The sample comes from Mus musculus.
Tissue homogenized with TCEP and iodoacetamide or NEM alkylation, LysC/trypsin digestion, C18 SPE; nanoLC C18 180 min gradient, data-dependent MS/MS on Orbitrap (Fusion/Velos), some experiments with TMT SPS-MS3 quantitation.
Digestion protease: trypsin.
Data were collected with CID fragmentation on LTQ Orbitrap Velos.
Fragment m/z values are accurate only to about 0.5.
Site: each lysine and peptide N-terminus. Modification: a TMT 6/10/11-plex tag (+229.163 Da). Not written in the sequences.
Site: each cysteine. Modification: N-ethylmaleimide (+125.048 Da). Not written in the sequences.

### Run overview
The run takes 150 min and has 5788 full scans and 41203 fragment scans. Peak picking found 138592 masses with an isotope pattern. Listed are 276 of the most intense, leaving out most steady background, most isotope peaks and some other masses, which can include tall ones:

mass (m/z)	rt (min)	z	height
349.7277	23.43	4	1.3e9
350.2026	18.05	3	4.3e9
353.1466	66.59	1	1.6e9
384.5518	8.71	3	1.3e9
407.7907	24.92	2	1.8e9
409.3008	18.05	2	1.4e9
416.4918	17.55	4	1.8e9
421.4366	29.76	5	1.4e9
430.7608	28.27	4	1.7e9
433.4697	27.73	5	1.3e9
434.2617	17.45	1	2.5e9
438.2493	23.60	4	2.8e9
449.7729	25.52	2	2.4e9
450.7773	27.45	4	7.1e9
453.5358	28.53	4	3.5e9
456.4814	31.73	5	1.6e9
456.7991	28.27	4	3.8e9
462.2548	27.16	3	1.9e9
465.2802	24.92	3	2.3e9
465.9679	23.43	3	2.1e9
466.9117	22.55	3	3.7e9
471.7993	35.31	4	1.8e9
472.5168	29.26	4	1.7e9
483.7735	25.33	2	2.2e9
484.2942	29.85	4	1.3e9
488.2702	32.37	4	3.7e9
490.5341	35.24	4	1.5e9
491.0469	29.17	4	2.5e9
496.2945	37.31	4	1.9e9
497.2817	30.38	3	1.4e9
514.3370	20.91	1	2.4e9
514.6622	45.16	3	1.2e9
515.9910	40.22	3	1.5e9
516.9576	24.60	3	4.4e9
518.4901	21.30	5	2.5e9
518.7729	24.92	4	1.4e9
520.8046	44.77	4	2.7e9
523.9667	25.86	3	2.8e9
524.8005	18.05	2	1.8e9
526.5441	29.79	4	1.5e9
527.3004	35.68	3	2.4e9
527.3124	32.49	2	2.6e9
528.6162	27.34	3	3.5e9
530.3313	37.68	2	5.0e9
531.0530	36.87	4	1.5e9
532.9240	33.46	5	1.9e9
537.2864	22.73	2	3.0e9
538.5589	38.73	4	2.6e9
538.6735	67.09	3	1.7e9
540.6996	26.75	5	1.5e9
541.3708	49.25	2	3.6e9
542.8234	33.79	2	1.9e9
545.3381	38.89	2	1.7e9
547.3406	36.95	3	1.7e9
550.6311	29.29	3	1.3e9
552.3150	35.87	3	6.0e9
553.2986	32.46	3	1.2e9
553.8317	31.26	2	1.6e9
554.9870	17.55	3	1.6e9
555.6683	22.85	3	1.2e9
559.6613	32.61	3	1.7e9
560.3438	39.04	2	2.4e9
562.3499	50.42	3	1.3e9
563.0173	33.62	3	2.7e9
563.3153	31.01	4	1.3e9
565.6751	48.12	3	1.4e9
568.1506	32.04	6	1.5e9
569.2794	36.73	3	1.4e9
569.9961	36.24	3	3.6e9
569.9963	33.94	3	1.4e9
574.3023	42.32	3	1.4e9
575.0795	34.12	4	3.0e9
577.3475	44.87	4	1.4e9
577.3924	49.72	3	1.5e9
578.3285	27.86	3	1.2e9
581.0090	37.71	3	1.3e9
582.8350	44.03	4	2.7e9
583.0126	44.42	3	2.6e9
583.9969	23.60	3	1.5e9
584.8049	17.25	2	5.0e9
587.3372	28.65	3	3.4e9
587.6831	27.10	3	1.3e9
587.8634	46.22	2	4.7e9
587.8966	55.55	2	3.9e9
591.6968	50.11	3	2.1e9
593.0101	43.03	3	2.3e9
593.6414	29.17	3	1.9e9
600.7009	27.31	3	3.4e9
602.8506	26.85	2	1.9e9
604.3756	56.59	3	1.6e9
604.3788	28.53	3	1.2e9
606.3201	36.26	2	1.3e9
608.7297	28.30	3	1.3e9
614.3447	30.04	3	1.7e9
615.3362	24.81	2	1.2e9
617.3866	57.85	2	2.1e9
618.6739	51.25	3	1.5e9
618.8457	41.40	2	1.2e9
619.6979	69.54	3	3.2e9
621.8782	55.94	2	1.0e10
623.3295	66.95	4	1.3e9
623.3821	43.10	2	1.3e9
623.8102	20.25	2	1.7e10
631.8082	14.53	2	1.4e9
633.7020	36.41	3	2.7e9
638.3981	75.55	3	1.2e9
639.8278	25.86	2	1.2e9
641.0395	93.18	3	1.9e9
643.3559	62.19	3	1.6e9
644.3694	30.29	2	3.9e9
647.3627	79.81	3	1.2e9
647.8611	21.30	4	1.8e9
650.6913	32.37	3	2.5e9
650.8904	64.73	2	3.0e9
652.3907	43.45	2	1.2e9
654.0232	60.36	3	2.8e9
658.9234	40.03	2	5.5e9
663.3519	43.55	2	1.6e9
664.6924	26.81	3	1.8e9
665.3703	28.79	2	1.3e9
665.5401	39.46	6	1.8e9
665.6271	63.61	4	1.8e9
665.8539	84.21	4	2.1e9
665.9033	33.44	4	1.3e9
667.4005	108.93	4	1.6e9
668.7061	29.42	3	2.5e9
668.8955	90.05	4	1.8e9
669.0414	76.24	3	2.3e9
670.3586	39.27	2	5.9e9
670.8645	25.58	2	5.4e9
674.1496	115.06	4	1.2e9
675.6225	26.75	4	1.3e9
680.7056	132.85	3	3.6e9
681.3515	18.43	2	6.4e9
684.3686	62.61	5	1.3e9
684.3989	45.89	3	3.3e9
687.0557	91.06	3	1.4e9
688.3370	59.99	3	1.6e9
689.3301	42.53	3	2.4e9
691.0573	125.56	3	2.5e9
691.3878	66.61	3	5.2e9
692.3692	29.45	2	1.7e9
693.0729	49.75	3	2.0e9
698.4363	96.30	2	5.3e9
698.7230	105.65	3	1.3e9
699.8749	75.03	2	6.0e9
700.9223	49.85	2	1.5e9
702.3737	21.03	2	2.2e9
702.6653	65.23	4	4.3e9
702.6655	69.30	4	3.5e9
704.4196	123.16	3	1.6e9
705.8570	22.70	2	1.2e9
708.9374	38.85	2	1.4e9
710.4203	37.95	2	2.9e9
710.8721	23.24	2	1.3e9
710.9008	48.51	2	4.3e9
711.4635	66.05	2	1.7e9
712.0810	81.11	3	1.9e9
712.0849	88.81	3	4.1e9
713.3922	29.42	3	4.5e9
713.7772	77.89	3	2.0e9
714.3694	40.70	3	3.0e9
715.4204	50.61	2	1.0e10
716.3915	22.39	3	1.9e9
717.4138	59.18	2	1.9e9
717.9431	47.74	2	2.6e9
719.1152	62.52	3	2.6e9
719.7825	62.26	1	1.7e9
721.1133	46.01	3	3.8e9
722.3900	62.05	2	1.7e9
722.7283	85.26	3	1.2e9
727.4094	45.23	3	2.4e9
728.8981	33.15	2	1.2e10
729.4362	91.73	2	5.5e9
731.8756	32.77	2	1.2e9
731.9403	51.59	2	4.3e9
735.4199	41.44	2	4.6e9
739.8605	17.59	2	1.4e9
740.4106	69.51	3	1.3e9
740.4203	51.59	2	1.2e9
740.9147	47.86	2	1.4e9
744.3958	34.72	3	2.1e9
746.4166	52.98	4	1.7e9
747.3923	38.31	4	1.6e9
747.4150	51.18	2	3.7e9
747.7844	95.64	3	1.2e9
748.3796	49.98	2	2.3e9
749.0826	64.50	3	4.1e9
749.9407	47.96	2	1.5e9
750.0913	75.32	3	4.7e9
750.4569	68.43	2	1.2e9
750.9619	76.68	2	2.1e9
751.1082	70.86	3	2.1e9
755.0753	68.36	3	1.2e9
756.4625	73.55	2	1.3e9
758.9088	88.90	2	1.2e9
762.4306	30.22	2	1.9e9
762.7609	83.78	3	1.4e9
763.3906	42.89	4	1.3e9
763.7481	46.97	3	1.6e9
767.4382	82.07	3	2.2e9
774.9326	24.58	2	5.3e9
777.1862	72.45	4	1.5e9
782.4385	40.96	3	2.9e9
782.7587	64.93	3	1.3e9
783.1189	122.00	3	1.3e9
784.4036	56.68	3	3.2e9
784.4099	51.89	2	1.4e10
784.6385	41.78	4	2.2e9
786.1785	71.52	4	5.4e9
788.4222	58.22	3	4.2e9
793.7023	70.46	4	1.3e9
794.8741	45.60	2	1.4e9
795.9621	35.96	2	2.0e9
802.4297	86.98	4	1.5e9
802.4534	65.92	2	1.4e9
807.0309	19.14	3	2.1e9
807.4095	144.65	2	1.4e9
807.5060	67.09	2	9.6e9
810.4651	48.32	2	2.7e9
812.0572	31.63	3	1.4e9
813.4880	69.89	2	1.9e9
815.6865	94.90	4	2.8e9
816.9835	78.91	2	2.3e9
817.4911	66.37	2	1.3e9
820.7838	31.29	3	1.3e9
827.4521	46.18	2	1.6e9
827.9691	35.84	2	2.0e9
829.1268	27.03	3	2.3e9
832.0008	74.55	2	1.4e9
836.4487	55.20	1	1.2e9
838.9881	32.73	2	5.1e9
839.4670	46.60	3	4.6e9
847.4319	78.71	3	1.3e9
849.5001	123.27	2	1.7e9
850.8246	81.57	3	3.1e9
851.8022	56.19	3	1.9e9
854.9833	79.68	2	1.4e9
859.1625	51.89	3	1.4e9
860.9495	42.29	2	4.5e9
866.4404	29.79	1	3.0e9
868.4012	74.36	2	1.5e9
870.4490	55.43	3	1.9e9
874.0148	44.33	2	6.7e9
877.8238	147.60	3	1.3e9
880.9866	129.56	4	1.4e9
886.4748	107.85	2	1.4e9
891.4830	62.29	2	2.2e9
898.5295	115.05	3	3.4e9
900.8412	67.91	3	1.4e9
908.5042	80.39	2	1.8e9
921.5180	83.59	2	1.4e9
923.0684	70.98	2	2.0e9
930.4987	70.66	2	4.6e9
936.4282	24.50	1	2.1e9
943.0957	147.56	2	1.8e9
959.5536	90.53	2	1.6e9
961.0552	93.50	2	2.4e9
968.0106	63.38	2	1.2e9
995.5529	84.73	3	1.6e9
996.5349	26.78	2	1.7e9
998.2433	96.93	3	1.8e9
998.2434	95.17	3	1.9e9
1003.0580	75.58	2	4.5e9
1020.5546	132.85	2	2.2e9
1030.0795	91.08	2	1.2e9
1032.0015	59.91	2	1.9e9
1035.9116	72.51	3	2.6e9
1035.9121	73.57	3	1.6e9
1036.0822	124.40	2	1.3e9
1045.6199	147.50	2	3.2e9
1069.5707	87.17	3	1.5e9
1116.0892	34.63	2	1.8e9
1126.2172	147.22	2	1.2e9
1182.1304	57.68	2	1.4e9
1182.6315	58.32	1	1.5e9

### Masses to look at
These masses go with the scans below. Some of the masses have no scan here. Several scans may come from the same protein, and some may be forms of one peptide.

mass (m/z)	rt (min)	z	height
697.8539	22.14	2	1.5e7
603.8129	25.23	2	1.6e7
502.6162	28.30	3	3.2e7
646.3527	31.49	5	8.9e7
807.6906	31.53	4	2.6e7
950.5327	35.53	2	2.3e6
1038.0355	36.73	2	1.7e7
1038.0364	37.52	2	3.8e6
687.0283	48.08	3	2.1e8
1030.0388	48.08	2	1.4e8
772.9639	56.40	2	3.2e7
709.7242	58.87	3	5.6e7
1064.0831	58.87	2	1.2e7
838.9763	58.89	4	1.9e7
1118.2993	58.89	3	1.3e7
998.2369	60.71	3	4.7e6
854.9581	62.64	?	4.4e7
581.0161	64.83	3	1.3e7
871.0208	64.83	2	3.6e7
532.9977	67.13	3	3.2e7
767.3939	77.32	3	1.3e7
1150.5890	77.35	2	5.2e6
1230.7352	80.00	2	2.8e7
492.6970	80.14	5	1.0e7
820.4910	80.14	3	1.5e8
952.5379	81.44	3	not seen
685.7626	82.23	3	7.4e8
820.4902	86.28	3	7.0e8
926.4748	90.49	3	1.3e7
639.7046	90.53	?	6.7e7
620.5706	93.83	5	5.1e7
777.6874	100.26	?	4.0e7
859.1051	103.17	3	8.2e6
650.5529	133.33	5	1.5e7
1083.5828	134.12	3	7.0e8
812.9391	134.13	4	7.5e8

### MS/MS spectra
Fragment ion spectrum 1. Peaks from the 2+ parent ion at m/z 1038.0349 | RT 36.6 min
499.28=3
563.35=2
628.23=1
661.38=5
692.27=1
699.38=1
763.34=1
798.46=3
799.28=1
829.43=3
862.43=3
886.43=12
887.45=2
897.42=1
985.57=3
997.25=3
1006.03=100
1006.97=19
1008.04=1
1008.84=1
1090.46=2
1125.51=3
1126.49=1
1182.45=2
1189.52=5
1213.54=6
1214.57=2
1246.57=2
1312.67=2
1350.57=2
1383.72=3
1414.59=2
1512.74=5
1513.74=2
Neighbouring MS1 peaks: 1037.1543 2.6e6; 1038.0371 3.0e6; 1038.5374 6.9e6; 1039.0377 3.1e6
Putative peptide: M(ox)ADEAVCVGPAPTSK
How sure: very high, 99%
Peak identities:
661.38 → y4
692.27 → b4
763.34 → b5
829.43 → y6
862.43 → b6
886.43 → y7
887.45 → y7 isotope
985.57 → y8
1090.46 → b7
1189.52 → b8
1213.54 → y9
1214.57 → y9 isotope
1246.57 → b9
1383.72 → y11
1414.59 → b11
1512.74 → y12
1513.74 → y12 isotope

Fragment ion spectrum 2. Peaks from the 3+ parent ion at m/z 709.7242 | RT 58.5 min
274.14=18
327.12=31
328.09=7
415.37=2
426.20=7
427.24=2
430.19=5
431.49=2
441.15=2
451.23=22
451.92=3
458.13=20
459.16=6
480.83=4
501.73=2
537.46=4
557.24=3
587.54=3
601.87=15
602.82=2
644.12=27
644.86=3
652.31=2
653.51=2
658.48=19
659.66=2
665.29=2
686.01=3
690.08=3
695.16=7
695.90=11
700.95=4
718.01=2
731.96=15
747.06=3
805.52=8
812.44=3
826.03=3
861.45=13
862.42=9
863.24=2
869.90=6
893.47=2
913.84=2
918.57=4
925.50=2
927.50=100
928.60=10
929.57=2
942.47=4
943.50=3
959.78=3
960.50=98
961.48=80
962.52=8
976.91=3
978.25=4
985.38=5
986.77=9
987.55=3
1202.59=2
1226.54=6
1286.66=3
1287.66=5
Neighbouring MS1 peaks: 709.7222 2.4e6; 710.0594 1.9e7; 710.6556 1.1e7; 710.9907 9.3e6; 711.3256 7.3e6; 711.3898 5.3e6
Putative peptide: KAQDTAELFFEDVR
How sure: very high, 99%
Peak identities:
274.14 → y2
451.23 → b4 2+
587.54 → b1
601.87 → b7 2+
658.48 → b2 or b8 2+
665.29 → y5
731.96 → b9 2+
805.52 → b10 2+
812.44 → y6
861.45 → b11-NH3 2+ or b11-H2O 2+
869.90 → b11 2+
925.50 → y7
927.50 → b12 2+
1202.59 → b7
1226.54 → y10

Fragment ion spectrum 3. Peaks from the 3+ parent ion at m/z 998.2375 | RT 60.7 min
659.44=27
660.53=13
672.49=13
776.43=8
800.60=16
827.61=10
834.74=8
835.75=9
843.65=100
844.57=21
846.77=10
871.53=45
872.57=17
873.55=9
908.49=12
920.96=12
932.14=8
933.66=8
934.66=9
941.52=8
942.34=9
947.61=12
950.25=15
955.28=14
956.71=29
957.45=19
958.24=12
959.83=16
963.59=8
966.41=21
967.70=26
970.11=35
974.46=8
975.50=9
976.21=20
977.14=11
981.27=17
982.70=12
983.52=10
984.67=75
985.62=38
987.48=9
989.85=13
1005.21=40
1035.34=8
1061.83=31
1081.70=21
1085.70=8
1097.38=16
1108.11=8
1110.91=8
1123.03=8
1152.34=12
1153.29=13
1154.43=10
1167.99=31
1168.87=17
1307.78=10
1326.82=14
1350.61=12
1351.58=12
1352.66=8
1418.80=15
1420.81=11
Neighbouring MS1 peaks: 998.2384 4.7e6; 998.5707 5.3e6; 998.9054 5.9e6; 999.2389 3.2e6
Putative peptide: LSLEQALPPEPKEENAEPVSK
How sure: high, 90%
Peak identities:
659.44 → y4
660.53 → y4 isotope
672.49 → b4
800.60 → b5
843.65 → y11 2+
871.53 → b6
872.57 → b6 isotope
956.71 → y13 2+
984.67 → b7
985.62 → b7 isotope
1005.21 → y14 2+
1061.83 → y15 2+
1081.70 → b8
1085.70 → y8-NH3
1097.38 → y16 2+
1167.99 → b17 2+
1307.78 → b10

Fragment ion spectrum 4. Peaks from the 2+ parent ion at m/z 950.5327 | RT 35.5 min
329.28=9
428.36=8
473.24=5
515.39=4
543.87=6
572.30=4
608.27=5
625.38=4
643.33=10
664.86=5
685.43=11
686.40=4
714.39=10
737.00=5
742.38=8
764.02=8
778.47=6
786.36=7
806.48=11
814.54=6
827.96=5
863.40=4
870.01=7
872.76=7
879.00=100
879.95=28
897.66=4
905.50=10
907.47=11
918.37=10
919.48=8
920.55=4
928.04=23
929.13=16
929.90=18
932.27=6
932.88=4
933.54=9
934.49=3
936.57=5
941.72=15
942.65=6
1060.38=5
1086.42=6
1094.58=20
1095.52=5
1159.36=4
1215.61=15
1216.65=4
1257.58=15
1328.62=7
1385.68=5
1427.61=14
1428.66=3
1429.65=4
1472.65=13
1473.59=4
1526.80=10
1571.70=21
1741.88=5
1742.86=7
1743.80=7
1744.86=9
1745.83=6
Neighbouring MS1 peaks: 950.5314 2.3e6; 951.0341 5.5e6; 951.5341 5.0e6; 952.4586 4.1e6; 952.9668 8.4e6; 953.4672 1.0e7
Putative peptide: no reliable match

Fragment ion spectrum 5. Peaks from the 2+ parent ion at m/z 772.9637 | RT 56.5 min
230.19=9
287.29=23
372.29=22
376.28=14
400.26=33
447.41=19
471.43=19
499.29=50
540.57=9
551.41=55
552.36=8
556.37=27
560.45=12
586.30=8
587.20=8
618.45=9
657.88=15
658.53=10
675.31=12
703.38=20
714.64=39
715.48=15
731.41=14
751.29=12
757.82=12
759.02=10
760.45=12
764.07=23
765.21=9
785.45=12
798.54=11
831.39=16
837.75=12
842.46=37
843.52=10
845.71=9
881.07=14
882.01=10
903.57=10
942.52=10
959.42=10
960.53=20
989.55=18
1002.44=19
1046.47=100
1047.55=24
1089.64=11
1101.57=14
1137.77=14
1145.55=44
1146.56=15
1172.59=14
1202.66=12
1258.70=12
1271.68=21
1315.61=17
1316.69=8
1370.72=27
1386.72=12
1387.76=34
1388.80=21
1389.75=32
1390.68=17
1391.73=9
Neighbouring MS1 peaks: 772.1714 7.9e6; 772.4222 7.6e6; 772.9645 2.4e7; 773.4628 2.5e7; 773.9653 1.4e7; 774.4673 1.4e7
Putative peptide: GLVGFGAGNVAVVR
How sure: very high, 99%
Peak identities:
287.29 → b1
372.29 → a2
400.26 → b2
471.43 → a3
499.29 → b3
556.37 → b4
675.31 → a5
703.38 → b5
760.45 → b6
764.07 → parent-H2O 2+
785.45 → y8
831.39 → b7
842.46 → y9
843.52 → y9 isotope
989.55 → y10
1002.44 → b9
1046.47 → y11
1047.55 → y11 isotope
1101.57 → b10
1145.55 → y12
1146.56 → y12 isotope
1172.59 → b11
1258.70 → y13
1271.68 → b12
1370.72 → b13

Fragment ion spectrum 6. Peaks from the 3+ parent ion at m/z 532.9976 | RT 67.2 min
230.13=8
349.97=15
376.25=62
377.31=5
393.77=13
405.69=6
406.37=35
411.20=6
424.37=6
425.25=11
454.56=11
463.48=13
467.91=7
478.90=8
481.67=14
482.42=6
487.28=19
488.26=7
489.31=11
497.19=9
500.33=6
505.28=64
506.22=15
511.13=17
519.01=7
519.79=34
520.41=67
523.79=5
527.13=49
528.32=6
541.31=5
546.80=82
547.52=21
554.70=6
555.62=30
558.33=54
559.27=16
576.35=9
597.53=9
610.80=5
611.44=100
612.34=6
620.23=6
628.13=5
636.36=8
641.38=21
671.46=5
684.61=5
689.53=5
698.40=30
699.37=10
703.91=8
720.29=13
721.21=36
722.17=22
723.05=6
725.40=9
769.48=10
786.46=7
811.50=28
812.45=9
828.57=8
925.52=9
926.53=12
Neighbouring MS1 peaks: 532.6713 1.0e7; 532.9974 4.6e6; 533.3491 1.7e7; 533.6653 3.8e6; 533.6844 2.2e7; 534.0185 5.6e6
Putative peptide: QGLLGIN(-nh3)IAEK
How sure: moderate, 70%
Lower-ranked matches: something else (very low, 30%)
Peak identities:
349.97 → b5 2+
376.25 → y1
377.31 → y1 isotope
393.77 → y5 2+
406.37 → b6 2+
478.90 → y7 2+
487.28 → y2-H2O
500.33 → a3
505.28 → y2
506.22 → y2 isotope
527.13 → parent-H2O 3+
528.32 → b3
546.80 → b9 2+
558.33 → y3-H2O
576.35 → y3
611.44 → b10 2+
641.38 → b4
671.46 → y4-H2O
689.53 → y4
698.40 → b5
699.37 → b5 isotope
786.46 → y5
811.50 → b6
812.45 → b6 isotope

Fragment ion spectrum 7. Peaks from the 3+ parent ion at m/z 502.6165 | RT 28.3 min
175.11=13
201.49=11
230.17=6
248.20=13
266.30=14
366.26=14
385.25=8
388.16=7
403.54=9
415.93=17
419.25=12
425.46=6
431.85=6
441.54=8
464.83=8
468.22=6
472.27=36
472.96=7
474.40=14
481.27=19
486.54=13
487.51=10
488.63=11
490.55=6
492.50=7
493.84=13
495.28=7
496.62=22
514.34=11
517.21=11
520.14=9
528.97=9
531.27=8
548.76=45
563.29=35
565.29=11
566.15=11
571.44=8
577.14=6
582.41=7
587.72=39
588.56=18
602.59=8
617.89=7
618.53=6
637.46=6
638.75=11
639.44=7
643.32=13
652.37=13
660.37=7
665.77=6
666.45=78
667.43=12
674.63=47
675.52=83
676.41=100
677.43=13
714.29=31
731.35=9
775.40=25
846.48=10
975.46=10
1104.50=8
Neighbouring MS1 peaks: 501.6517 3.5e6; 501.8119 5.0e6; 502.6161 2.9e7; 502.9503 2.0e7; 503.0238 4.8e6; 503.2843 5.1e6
Putative peptide: FGELVAEEARR
How sure: very high, 99%
Peak identities:
175.11 → y1
266.30 → y4 2+
366.26 → y6 2+
385.25 → y3-NH3
388.16 → b5 2+
415.93 → y7 2+
472.27 → y8 2+
488.63 → b7 2+
496.62 → parent-H2O 3+
514.34 → y4-NH3
531.27 → y4
563.29 → b3
565.29 → y10 2+
643.32 → y5-NH3
660.37 → y5
666.45 → b10 2+
676.41 → b4
677.43 → b4 isotope
731.35 → y6
775.40 → b5
846.48 → b6
975.46 → b7
1104.50 → b8

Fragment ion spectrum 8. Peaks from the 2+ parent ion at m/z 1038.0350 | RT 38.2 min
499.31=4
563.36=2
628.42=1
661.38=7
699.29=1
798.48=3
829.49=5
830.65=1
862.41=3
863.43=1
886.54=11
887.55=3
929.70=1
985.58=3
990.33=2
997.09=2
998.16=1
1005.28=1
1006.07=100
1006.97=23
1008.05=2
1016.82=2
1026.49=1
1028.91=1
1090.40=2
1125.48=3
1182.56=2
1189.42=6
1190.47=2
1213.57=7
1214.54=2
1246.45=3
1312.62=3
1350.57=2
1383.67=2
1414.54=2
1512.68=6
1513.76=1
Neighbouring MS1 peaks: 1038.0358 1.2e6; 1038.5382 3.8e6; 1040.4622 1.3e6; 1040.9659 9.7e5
Same precursor as scan 1, but 2 min later. Shared peaks include scan 1's b9, b11, y4, y6, y7, y8, y9 and y12.
Putative peptide: M(ox)ADEAVCVGPAPTSK
How sure: very high, 99%
Peak identities:
563.36 → b3
661.38 → y4
829.49 → y6
830.65 → y6 isotope
862.41 → b6
863.43 → b6 isotope
886.54 → y7
887.55 → y7 isotope
985.58 → y8
1090.40 → b7
1189.42 → b8
1190.47 → b8 isotope
1213.57 → y9
1214.54 → y9 isotope
1246.45 → b9
1312.62 → y10
1414.54 → b11
1512.68 → y12
1513.76 → y12 isotope

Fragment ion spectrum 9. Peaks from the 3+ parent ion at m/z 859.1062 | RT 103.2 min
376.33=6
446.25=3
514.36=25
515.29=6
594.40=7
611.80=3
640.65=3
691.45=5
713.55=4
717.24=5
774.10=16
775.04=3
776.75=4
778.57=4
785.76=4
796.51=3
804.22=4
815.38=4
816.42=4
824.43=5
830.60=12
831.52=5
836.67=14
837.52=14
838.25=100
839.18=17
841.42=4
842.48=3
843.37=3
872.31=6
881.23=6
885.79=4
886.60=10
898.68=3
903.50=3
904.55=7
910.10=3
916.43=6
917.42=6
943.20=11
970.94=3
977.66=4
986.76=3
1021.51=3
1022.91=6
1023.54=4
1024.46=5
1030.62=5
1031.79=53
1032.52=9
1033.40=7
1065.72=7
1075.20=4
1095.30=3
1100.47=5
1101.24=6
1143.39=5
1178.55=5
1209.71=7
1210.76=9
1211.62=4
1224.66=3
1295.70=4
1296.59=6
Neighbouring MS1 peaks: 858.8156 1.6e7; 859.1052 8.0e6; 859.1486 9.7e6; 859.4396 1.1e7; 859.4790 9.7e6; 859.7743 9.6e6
Putative peptide: SGQFFLDSIAHNITWDPAGNR
How sure: very high, 99%
Peak identities:
514.36 → y5
774.10 → b12 2+
796.51 → b5
815.38 → y7
830.60 → b13 2+
916.43 → y8
1024.46 → b7
1031.79 → b16 2+
1224.66 → b9
1295.70 → b10

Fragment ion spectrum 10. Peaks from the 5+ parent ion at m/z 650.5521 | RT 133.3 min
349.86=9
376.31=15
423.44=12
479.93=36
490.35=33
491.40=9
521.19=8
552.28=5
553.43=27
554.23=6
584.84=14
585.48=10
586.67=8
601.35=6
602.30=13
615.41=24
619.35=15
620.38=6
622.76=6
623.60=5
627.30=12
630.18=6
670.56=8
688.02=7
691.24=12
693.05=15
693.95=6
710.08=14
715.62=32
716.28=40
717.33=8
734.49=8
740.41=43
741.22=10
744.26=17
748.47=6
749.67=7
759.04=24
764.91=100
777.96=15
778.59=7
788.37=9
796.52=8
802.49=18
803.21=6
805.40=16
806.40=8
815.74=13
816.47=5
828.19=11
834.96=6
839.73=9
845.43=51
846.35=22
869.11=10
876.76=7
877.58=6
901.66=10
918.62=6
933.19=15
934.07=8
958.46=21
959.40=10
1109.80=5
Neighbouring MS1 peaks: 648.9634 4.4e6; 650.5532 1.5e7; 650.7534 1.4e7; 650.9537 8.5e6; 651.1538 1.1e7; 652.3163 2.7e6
Putative peptide: AQDTAELFFEDVRLPANALLGEENK
How sure: very high, 99%
Peak identities:
376.31 → y1
479.93 → b7 2+
490.35 → y2
491.40 → y2 isotope
553.43 → b8 2+
601.35 → y3-H2O
602.30 → y3-NH3
619.35 → y3
620.38 → y3 isotope
627.30 → b4-H2O
693.05 → y11 2+
715.62 → y17 3+
716.28 → b5
717.33 → b5 isotope
748.47 → y4
749.67 → y12 2+
788.37 → y5-NH3
805.40 → y5
806.40 → y5 isotope
845.43 → b6
846.35 → b6 isotope
918.62 → y6
933.19 → b14 2+
958.46 → b7
959.40 → b7 isotope
1109.80 → b18 2+

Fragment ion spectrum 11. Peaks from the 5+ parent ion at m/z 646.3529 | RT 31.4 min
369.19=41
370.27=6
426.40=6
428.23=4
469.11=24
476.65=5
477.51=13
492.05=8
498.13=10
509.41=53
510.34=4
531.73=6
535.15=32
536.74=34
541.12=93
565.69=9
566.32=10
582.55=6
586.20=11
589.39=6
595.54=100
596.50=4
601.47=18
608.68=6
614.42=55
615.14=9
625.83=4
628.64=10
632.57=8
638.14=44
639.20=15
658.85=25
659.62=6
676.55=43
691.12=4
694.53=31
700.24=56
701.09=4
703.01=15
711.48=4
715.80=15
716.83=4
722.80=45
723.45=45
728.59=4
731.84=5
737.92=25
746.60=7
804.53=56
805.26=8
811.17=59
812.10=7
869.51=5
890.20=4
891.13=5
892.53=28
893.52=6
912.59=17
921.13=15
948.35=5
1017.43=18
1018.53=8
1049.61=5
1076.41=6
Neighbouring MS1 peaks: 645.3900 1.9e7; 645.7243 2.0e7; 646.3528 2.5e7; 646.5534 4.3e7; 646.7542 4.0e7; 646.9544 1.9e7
Putative peptide: THQKPIIQSEYGADAIPGIHEDPPR
How sure: very high, 99%
Peak identities:
369.19 → y3
370.27 → y3 isotope
477.51 → b4 2+
509.41 → y9 2+
536.74 → y15 3+
582.55 → b6 2+
601.47 → y11 2+
614.42 → b12 3+
638.14 → b13 3+
658.85 → y12 2+
676.55 → b14 3+
694.53 → y13 2+
700.24 → b15 3+
703.01 → b8 2+
722.80 → y14 2+
746.60 → b9 2+
804.53 → y15 2+
811.17 → b10 2+
892.53 → b11 2+
912.59 → y17 2+
921.13 → b12 2+ or y23 3+
1017.43 → y9
1018.53 → y9 isotope
1049.61 → b15 2+

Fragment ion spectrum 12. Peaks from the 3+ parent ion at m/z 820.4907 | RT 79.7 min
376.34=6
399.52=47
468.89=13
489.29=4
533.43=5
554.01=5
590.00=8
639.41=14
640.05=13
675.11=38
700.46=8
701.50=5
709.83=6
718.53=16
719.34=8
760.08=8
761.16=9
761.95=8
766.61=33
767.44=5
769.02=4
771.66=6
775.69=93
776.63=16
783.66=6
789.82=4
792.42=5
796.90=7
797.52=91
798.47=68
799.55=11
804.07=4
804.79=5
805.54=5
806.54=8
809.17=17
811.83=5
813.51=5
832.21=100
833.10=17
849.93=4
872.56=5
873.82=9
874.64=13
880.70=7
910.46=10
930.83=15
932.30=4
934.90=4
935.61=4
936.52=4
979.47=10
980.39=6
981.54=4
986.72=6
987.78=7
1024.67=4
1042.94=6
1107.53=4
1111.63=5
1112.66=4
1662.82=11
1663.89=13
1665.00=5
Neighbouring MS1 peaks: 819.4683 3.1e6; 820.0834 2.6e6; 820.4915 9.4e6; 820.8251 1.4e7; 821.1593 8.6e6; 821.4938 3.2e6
Putative peptide: SKFDELVASNLPPNLK
How sure: very high, 99%
Peak identities:
376.34 → y1
399.52 → y5 2+
468.89 → b4 2+
489.29 → y2
533.43 → b5 2+
590.00 → b6 2+
639.41 → b7 2+
675.11 → b8 2+
700.46 → y4
718.53 → b9 2+
766.61 → b10-H2O 2+
775.69 → b10 2+
797.52 → y5
832.21 → b11 2+
880.70 → b12 2+
910.46 → y6
1024.67 → y7
1111.63 → y8
1112.66 → y8 isotope
1662.82 → b11
1663.89 → b11 isotope

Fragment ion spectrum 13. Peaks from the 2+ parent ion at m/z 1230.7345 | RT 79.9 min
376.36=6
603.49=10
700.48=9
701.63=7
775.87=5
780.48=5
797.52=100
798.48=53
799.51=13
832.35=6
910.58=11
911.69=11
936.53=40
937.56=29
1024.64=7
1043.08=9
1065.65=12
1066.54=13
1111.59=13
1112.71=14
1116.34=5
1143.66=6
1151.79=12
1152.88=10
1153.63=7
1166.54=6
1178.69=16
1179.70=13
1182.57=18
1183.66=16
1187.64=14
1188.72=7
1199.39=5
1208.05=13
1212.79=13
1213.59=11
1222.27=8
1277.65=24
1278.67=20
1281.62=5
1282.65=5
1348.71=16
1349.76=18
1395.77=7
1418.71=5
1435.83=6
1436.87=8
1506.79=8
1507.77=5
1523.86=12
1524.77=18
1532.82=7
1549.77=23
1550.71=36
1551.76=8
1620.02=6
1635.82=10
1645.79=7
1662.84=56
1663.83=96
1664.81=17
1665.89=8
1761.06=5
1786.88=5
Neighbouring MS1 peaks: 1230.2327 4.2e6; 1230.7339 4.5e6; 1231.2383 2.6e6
Putative peptide: SKFDELVASNLPPNLK picked at isotope +1
How sure: low, 55%
Lower-ranked matches: SKFDELVASN(deam)LPPNLK (low, 45%)
Peak identities (first sequence):
376.36 → y1
603.49 → y3
700.48 → y4
780.48 → y5-NH3
797.52 → y5
798.48 → y5 isotope
910.58 → y6
936.53 → b4
937.56 → b4 isotope
1024.64 → y7
1065.65 → b5
1111.59 → y8
1178.69 → b6
1179.70 → b6 isotope
1182.57 → y9
1183.66 → y9 isotope
1277.65 → b7
1278.67 → b7 isotope
1281.62 → y10
1348.71 → b8
1418.71 → b9-NH3
1435.83 → b9
1506.79 → y12-NH3
1507.77 → y12-NH3 isotope
1523.86 → y12
1532.82 → b10-NH3
1549.77 → b10
1645.79 → b11-NH3
1662.84 → b11

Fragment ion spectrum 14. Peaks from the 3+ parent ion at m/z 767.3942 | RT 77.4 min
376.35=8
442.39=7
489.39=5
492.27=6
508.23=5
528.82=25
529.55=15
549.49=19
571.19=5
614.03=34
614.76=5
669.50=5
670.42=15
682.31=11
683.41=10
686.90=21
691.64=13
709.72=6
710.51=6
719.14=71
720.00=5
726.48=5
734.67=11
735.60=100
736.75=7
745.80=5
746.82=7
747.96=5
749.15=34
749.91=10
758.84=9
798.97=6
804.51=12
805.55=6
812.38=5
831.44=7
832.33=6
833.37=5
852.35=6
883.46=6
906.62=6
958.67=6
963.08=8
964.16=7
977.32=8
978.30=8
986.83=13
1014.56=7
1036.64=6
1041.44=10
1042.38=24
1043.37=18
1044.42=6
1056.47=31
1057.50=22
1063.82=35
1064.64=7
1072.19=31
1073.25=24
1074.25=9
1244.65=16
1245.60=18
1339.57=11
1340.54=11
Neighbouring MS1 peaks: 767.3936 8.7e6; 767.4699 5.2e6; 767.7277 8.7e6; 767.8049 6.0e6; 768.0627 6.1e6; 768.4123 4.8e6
Putative peptide: CIGAIAMTEPGAGSDLQGVR
How sure: high, 90%
Peak identities:
528.82 → y11 2+
571.19 → b2
726.48 → b12-H2O 2+
735.60 → b12 2+
812.38 → b5
831.44 → y8
883.46 → b6
1014.56 → b7
1056.47 → y11
1057.50 → y11 isotope
1063.82 → b19 2+
1244.65 → b9

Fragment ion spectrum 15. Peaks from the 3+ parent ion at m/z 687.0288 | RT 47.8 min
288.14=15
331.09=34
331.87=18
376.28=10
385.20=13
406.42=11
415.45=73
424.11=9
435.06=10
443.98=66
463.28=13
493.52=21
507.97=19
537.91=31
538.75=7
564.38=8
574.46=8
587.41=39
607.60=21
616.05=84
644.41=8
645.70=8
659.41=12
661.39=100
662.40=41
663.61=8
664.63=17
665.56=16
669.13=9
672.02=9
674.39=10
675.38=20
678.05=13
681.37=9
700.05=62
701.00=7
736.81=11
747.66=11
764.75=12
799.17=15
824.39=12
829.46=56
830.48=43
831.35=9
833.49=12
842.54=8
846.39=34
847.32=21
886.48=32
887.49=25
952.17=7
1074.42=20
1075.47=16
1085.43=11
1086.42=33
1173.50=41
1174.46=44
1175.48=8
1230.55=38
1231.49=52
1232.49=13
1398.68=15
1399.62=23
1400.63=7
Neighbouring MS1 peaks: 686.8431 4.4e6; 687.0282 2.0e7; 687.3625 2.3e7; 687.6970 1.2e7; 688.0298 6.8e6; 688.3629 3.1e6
Compared with scan 1, the neutral mass is about 15.99 Da lighter. Shared peaks include that scan's y4, y6 and y7. Moved by the same mass: scan 1's b6 to 846.39, b7 to 1074.42, b8 to 1173.50, b9 to 1230.55, b11 to 1398.68.
Putative peptide: MADEAVCVGPAPTSK
How sure: very high, 99%
Peak identities:
331.09 → y4 2+
376.28 → y1
415.45 → y6 2+
443.98 → y7 2+
463.28 → y2
493.52 → y8 2+
537.91 → b7 2+
564.38 → y3
587.41 → b8 2+
607.60 → y9 2+
616.05 → b9 2+
644.41 → y4-NH3
661.39 → y4
662.40 → y4 isotope
664.63 → b10 2+
681.37 → parent-H2O 3+
700.05 → b11 2+
799.17 → b13 2+
829.46 → y6
833.49 → b14-H2O 2+
842.54 → b14 2+
846.39 → b6
847.32 → b6 isotope
886.48 → y7
1074.42 → b7
1075.47 → b7 isotope
1173.50 → b8
1230.55 → b9
1398.68 → b11

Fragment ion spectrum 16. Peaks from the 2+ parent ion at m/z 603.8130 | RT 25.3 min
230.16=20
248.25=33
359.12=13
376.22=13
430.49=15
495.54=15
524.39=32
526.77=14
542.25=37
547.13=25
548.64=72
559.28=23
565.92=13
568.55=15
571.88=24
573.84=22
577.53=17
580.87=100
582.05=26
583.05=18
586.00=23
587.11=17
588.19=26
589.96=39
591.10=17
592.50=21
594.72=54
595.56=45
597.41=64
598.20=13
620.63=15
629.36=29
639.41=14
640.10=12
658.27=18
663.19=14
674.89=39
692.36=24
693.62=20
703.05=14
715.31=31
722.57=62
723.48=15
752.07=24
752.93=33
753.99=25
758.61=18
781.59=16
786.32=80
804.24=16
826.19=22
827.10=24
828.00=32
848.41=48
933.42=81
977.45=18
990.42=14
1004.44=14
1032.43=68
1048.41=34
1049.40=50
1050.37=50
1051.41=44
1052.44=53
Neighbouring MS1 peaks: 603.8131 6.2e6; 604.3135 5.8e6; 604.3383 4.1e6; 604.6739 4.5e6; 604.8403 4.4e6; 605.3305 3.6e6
Putative peptide: EACQFVR
How sure: high, 95%
Peak identities:
359.12 → b1
594.72 → parent-H2O 2+
658.27 → b3
786.32 → b4
848.41 → y6
933.42 → b5
1032.43 → b6

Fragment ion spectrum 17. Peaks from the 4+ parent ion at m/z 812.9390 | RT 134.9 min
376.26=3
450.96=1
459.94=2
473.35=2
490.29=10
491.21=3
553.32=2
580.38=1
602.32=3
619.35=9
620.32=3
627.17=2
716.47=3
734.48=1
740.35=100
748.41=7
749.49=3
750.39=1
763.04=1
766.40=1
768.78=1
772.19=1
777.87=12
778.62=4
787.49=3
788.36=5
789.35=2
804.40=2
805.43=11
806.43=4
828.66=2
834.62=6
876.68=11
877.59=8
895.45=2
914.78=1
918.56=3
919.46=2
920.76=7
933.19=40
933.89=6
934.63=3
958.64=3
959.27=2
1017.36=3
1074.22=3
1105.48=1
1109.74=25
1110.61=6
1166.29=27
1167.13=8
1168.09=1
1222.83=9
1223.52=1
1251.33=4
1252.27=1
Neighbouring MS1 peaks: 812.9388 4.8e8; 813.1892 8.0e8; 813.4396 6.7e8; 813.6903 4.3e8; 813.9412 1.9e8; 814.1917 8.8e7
Same neutral mass as scan 10, in a different charge state, but 2 min later. Recurring here: that scan's b14 2+, b18 2+, y1, y2, y3, y4, y5 and y6.
Putative peptide: AQDTAELFFEDVRLPANALLGEENK
How sure: very high, 99%
Peak identities:
376.26 → y1
459.94 → y6 2+
490.29 → y2
491.21 → y2 isotope
602.32 → y3-NH3
619.35 → y3
620.32 → y3 isotope
716.47 → b5
748.41 → y4
787.49 → y5-H2O
788.36 → y5-NH3
789.35 → y5-NH3 isotope
805.43 → y5
806.43 → y5 isotope
876.68 → b13 2+
918.56 → y6
919.46 → y6 isotope
933.19 → b14 2+
934.63 → y15 2+
1074.22 → b17 2+
1109.74 → b18 2+
1166.29 → b19 2+
1222.83 → b20 2+
1251.33 → b21 2+

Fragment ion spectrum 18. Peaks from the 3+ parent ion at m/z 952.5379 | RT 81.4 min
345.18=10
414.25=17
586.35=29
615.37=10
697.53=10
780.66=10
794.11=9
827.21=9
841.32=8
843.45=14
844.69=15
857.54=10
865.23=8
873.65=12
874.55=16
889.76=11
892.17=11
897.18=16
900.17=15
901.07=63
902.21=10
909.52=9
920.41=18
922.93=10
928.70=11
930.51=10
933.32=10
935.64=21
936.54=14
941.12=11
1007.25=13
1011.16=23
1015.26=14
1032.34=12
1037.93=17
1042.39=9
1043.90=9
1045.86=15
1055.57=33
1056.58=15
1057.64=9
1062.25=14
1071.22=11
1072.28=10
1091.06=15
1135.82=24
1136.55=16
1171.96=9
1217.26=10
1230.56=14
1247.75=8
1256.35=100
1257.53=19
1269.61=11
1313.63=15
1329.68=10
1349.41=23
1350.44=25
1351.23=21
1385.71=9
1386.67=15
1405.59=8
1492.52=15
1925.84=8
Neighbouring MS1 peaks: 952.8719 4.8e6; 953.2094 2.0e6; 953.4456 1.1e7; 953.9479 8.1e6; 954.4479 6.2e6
Putative peptide: N(deam)GETLQISVGKVDVIQEPGLSGR
How sure: high, 85%
Lower-ranked matches: something else (very low, 15%)
Peak identities:
345.18 → b1
414.25 → y4-H2O
586.35 → y6
615.37 → b4-NH3 or b10 2+
794.11 → b11 2+
843.45 → y8
873.65 → b6
892.17 → y15 2+ or b13-H2O 2+
901.07 → b13 2+
935.64 → y16 2+
1007.25 → b15 2+
1055.57 → y10
1056.58 → y10 isotope
1062.25 → b16-H2O 2+
1071.22 → b16 2+
1135.82 → b17 2+
1256.35 → y22 2+
1269.61 → y12

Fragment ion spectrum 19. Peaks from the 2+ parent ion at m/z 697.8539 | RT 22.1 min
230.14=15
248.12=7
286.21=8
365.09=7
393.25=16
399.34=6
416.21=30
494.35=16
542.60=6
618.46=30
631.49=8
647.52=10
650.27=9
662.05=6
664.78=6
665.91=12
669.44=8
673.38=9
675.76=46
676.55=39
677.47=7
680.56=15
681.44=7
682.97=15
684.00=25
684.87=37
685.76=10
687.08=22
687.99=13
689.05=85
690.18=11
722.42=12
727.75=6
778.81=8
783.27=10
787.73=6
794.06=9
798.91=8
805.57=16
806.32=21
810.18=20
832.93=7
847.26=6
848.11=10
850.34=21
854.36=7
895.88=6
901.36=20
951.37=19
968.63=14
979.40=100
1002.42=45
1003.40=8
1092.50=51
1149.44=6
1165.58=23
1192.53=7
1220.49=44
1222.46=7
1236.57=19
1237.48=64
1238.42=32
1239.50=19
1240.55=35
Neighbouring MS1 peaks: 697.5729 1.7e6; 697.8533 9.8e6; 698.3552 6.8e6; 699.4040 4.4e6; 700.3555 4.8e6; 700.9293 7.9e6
Putative peptide: YTCQELQR
How sure: very high, 99%
Peak identities:
286.21 → y2-NH3
365.09 → a1
393.25 → b1
399.34 → y3-NH3
416.21 → y3
494.35 → b2
673.38 → y5
689.05 → parent-H2O 2+
722.42 → b3
850.34 → b4
901.36 → y6
951.37 → a5
979.40 → b5
1002.42 → y7
1003.40 → y7 isotope
1092.50 → b6
1192.53 → a7
1220.49 → b7

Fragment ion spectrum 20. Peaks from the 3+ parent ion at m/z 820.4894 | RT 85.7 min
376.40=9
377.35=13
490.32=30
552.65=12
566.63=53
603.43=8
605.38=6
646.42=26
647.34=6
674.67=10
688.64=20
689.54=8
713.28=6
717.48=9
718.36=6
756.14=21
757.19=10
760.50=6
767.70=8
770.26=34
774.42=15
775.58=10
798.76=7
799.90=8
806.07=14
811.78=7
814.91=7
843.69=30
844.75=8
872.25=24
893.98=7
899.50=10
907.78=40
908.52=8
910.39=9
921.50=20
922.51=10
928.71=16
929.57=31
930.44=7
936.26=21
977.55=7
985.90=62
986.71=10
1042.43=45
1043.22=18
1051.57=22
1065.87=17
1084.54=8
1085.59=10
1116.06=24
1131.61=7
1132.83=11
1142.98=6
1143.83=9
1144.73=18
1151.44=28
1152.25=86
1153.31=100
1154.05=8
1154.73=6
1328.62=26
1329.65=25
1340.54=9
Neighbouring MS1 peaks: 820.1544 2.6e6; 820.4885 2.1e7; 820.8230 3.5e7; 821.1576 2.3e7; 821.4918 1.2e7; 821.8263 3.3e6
Putative peptide: FLINGKPFYFQGVNK
How sure: very high, 99%
Peak identities:
376.40 → y1
377.35 → b1
490.32 → y2 or b2
566.63 → b6 2+
603.43 → b3
646.42 → y4
647.34 → y4 isotope
688.64 → b8 2+
717.48 → b4
770.26 → b9 2+
774.42 → y5 or b5
843.69 → y10 2+ or b10 2+
872.25 → y11 2+
907.78 → b11 2+
921.50 → y6
922.51 → y6 isotope
936.26 → b12 2+
985.90 → y13 2+ or b13 2+
1042.43 → y14 2+ or b14 2+
1084.54 → y7
1131.61 → b6
1328.62 → y9
1329.65 → y9 isotope

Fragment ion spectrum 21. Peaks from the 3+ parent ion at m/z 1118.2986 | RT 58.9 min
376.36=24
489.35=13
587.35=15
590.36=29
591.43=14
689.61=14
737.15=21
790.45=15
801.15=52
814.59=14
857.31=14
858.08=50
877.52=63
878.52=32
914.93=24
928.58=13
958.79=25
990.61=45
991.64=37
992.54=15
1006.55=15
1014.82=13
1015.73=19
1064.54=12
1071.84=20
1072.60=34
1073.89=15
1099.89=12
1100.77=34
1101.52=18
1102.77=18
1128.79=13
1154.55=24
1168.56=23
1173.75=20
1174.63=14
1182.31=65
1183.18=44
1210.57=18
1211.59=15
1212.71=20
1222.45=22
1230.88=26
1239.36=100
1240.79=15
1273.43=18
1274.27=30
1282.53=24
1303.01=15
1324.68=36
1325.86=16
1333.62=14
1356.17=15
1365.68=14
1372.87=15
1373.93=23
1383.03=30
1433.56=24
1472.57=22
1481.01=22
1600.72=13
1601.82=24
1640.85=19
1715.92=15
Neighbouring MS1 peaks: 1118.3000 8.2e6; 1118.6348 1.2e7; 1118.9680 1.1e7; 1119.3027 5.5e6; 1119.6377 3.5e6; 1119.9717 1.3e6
Putative peptide: KQVLSNENTQLNSNNGYLSTVTIK
How sure: very high, 99%
Peak identities:
376.36 → y1
489.35 → y2
587.35 → b1
590.36 → y3
591.43 → y3 isotope
737.15 → b9 2+
790.45 → y5
801.15 → b10 2+
814.59 → b3
877.52 → y6
878.52 → y6 isotope
914.93 → b12 2+
990.61 → y7
1006.55 → b14-NH3 2+ or b14-H2O 2+
1100.77 → b16 2+
1128.79 → b6
1182.31 → b17 2+
1210.57 → y9
1211.59 → y9 isotope
1240.79 → b7-NH3
1282.53 → b19 2+
1324.68 → y10
1325.86 → y10 isotope
1600.72 → b10

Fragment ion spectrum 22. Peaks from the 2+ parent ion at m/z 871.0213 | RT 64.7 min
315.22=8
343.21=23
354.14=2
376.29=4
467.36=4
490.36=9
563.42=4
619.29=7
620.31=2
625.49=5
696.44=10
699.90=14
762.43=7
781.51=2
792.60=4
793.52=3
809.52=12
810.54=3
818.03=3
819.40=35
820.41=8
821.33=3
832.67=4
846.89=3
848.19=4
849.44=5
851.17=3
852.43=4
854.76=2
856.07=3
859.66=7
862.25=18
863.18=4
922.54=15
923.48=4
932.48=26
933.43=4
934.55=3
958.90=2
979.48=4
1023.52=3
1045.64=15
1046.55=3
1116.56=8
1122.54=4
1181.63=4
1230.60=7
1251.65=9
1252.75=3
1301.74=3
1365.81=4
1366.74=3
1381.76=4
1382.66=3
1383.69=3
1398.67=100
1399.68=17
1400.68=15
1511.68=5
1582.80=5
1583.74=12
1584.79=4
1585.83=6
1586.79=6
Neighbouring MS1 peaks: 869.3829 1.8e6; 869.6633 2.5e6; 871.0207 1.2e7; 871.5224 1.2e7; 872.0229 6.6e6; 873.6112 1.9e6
Compared with scan 10, the neutral mass is about 1507.70 Da lighter. The peaks in common include that scan's y1, y2 and y3.
Putative peptide: LPANALLGE(me)ENK
How sure: high, 90%
Peak identities:
315.22 → a1
343.21 → b1
376.29 → y1
490.36 → y2
619.29 → y3
620.31 → y3 isotope
625.49 → b4
696.44 → b5
699.90 → y11 2+
762.43 → y4
781.51 → a6
809.52 → b6
810.54 → b6 isotope
819.40 → y5
820.41 → y5 isotope
862.25 → parent-H2O 2+
922.54 → b7
923.48 → b7 isotope
932.48 → y6
933.43 → y6 isotope
979.48 → b8
1045.64 → y7
1046.55 → y7 isotope
1116.56 → y8
1122.54 → b9
1230.60 → y9
1251.65 → b10
1252.75 → b10 isotope
1301.74 → y10
1365.81 → b11
1366.74 → b11 isotope
1381.76 → y11-NH3
1382.66 → y11-NH3 isotope
1398.67 → y11
1399.68 → y11 isotope

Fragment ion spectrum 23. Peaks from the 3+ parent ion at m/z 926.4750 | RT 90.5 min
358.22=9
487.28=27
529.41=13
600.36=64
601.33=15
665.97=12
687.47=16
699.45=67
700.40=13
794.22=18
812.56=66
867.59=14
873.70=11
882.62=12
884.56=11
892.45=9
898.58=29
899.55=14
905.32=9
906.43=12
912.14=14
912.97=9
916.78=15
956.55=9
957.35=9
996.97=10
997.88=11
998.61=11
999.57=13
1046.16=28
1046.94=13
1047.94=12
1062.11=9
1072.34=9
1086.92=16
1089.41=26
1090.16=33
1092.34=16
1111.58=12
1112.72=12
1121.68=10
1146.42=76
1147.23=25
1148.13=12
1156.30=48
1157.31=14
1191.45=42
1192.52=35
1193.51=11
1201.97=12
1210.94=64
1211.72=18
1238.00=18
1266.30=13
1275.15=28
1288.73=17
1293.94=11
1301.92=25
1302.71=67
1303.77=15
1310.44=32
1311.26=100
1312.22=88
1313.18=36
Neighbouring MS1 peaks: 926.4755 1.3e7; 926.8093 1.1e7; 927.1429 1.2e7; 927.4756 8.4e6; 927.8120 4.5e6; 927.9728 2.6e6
Putative peptide: QEISPTLLMGMRPLCSAQYER
How sure: very high, 99%
Peak identities:
358.22 → b1
487.28 → b2
600.36 → b3
601.33 → b3 isotope
687.47 → b4
794.22 → b12 2+
997.88 → y16 2+
998.61 → b7
1046.16 → y17 2+
1089.41 → y18 2+
1092.34 → b17 2+
1111.58 → b8
1146.42 → y19 2+
1156.30 → b18 2+
1191.45 → y9
1192.52 → y9 isotope
1210.94 → y20 2+
1238.00 → b19 2+

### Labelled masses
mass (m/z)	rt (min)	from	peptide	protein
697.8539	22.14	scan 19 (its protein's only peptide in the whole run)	YTCQELQR	Thoc5 (rests on one peptide)
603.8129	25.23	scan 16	EACQFVR	Cpt1c
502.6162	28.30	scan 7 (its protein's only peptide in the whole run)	FGELVAEEARR	Abcd1 (rests on one peptide)
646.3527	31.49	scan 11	THQKPIIQSEYGADAIPGIHEDPPR	Gusb
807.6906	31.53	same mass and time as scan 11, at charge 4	THQKPIIQSEYGADAIPGIHEDPPR	Gusb
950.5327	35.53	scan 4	unassigned	-
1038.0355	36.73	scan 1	M(ox)ADEAVCVGPAPTSK	Pcca
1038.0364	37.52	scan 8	M(ox)ADEAVCVGPAPTSK	Pcca
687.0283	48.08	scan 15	MADEAVCVGPAPTSK	Pcca
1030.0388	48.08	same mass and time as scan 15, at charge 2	MADEAVCVGPAPTSK	Pcca
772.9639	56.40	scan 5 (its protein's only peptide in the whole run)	GLVGFGAGNVAVVR	Mfsd8 (rests on one peptide)
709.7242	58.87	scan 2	KAQDTAELFFEDVR	Acadl
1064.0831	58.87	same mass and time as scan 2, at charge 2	KAQDTAELFFEDVR	Acadl
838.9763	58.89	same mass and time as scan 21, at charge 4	KQVLSNENTQLNSNNGYLSTVTIK	C3 of Bos taurus, a contaminant
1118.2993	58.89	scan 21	KQVLSNENTQLNSNNGYLSTVTIK	C3 of Bos taurus, a contaminant
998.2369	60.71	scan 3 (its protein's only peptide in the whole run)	LSLEQALPPEPKEENAEPVSK	Faf1 (rests on one peptide)
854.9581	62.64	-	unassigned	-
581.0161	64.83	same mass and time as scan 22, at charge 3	LPANALLGE(me)ENK	Acadl
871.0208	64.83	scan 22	LPANALLGE(me)ENK	Acadl
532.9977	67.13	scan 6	QGLLGIN(-nh3)IAEK (uncertain)	Acadl, if the peptide is right
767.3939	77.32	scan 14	CIGAIAMTEPGAGSDLQGVR	Acadl
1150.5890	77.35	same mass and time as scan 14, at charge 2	CIGAIAMTEPGAGSDLQGVR	Acadl
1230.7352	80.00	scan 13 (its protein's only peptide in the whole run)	SKFDELVASNLPPNLK picked at isotope +1 (uncertain)	Mrpl50 (rests on one peptide)
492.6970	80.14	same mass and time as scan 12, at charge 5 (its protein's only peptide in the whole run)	SKFDELVASNLPPNLK	Mrpl50 (rests on one peptide)
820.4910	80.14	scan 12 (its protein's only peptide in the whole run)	SKFDELVASNLPPNLK	Mrpl50 (rests on one peptide)
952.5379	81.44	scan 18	N(deam)GETLQISVGKVDVIQEPGLSGR	Tmx4
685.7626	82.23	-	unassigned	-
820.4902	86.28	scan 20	FLINGKPFYFQGVNK	Gusb
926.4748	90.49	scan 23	QEISPTLLMGMRPLCSAQYER	Cpt1c
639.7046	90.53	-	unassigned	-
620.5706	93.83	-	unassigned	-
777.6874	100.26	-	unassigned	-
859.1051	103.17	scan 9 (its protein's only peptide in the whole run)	SGQFFLDSIAHNITWDPAGNR	Dmxl1 (rests on one peptide)
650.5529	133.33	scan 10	AQDTAELFFEDVRLPANALLGEENK	Acadl
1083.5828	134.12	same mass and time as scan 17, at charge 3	AQDTAELFFEDVRLPANALLGEENK	Acadl
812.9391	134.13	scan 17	AQDTAELFFEDVRLPANALLGEENK	Acadl

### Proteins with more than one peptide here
- Scans 2, 10, 14, 17 and 22: 4 peptides of Long-chain specific acyl-CoA dehydrogenase, mitochondrial (Acadl, P51174). These scans cover residues 166-185 and 254-279 of its 430 residues. Scan 6 may belong here too.
- Scans 11 and 20: 2 peptides of Beta-glucuronidase (Gusb, P12265). These scans cover residues 332-346 and 527-551 of its 648 residues.
- Scans 16 and 23: 2 peptides of Palmitoyl thioesterase CPT1C (Cpt1c, Q8BGD5). These scans cover residues 288-308 and 607-613 of its 798 residues.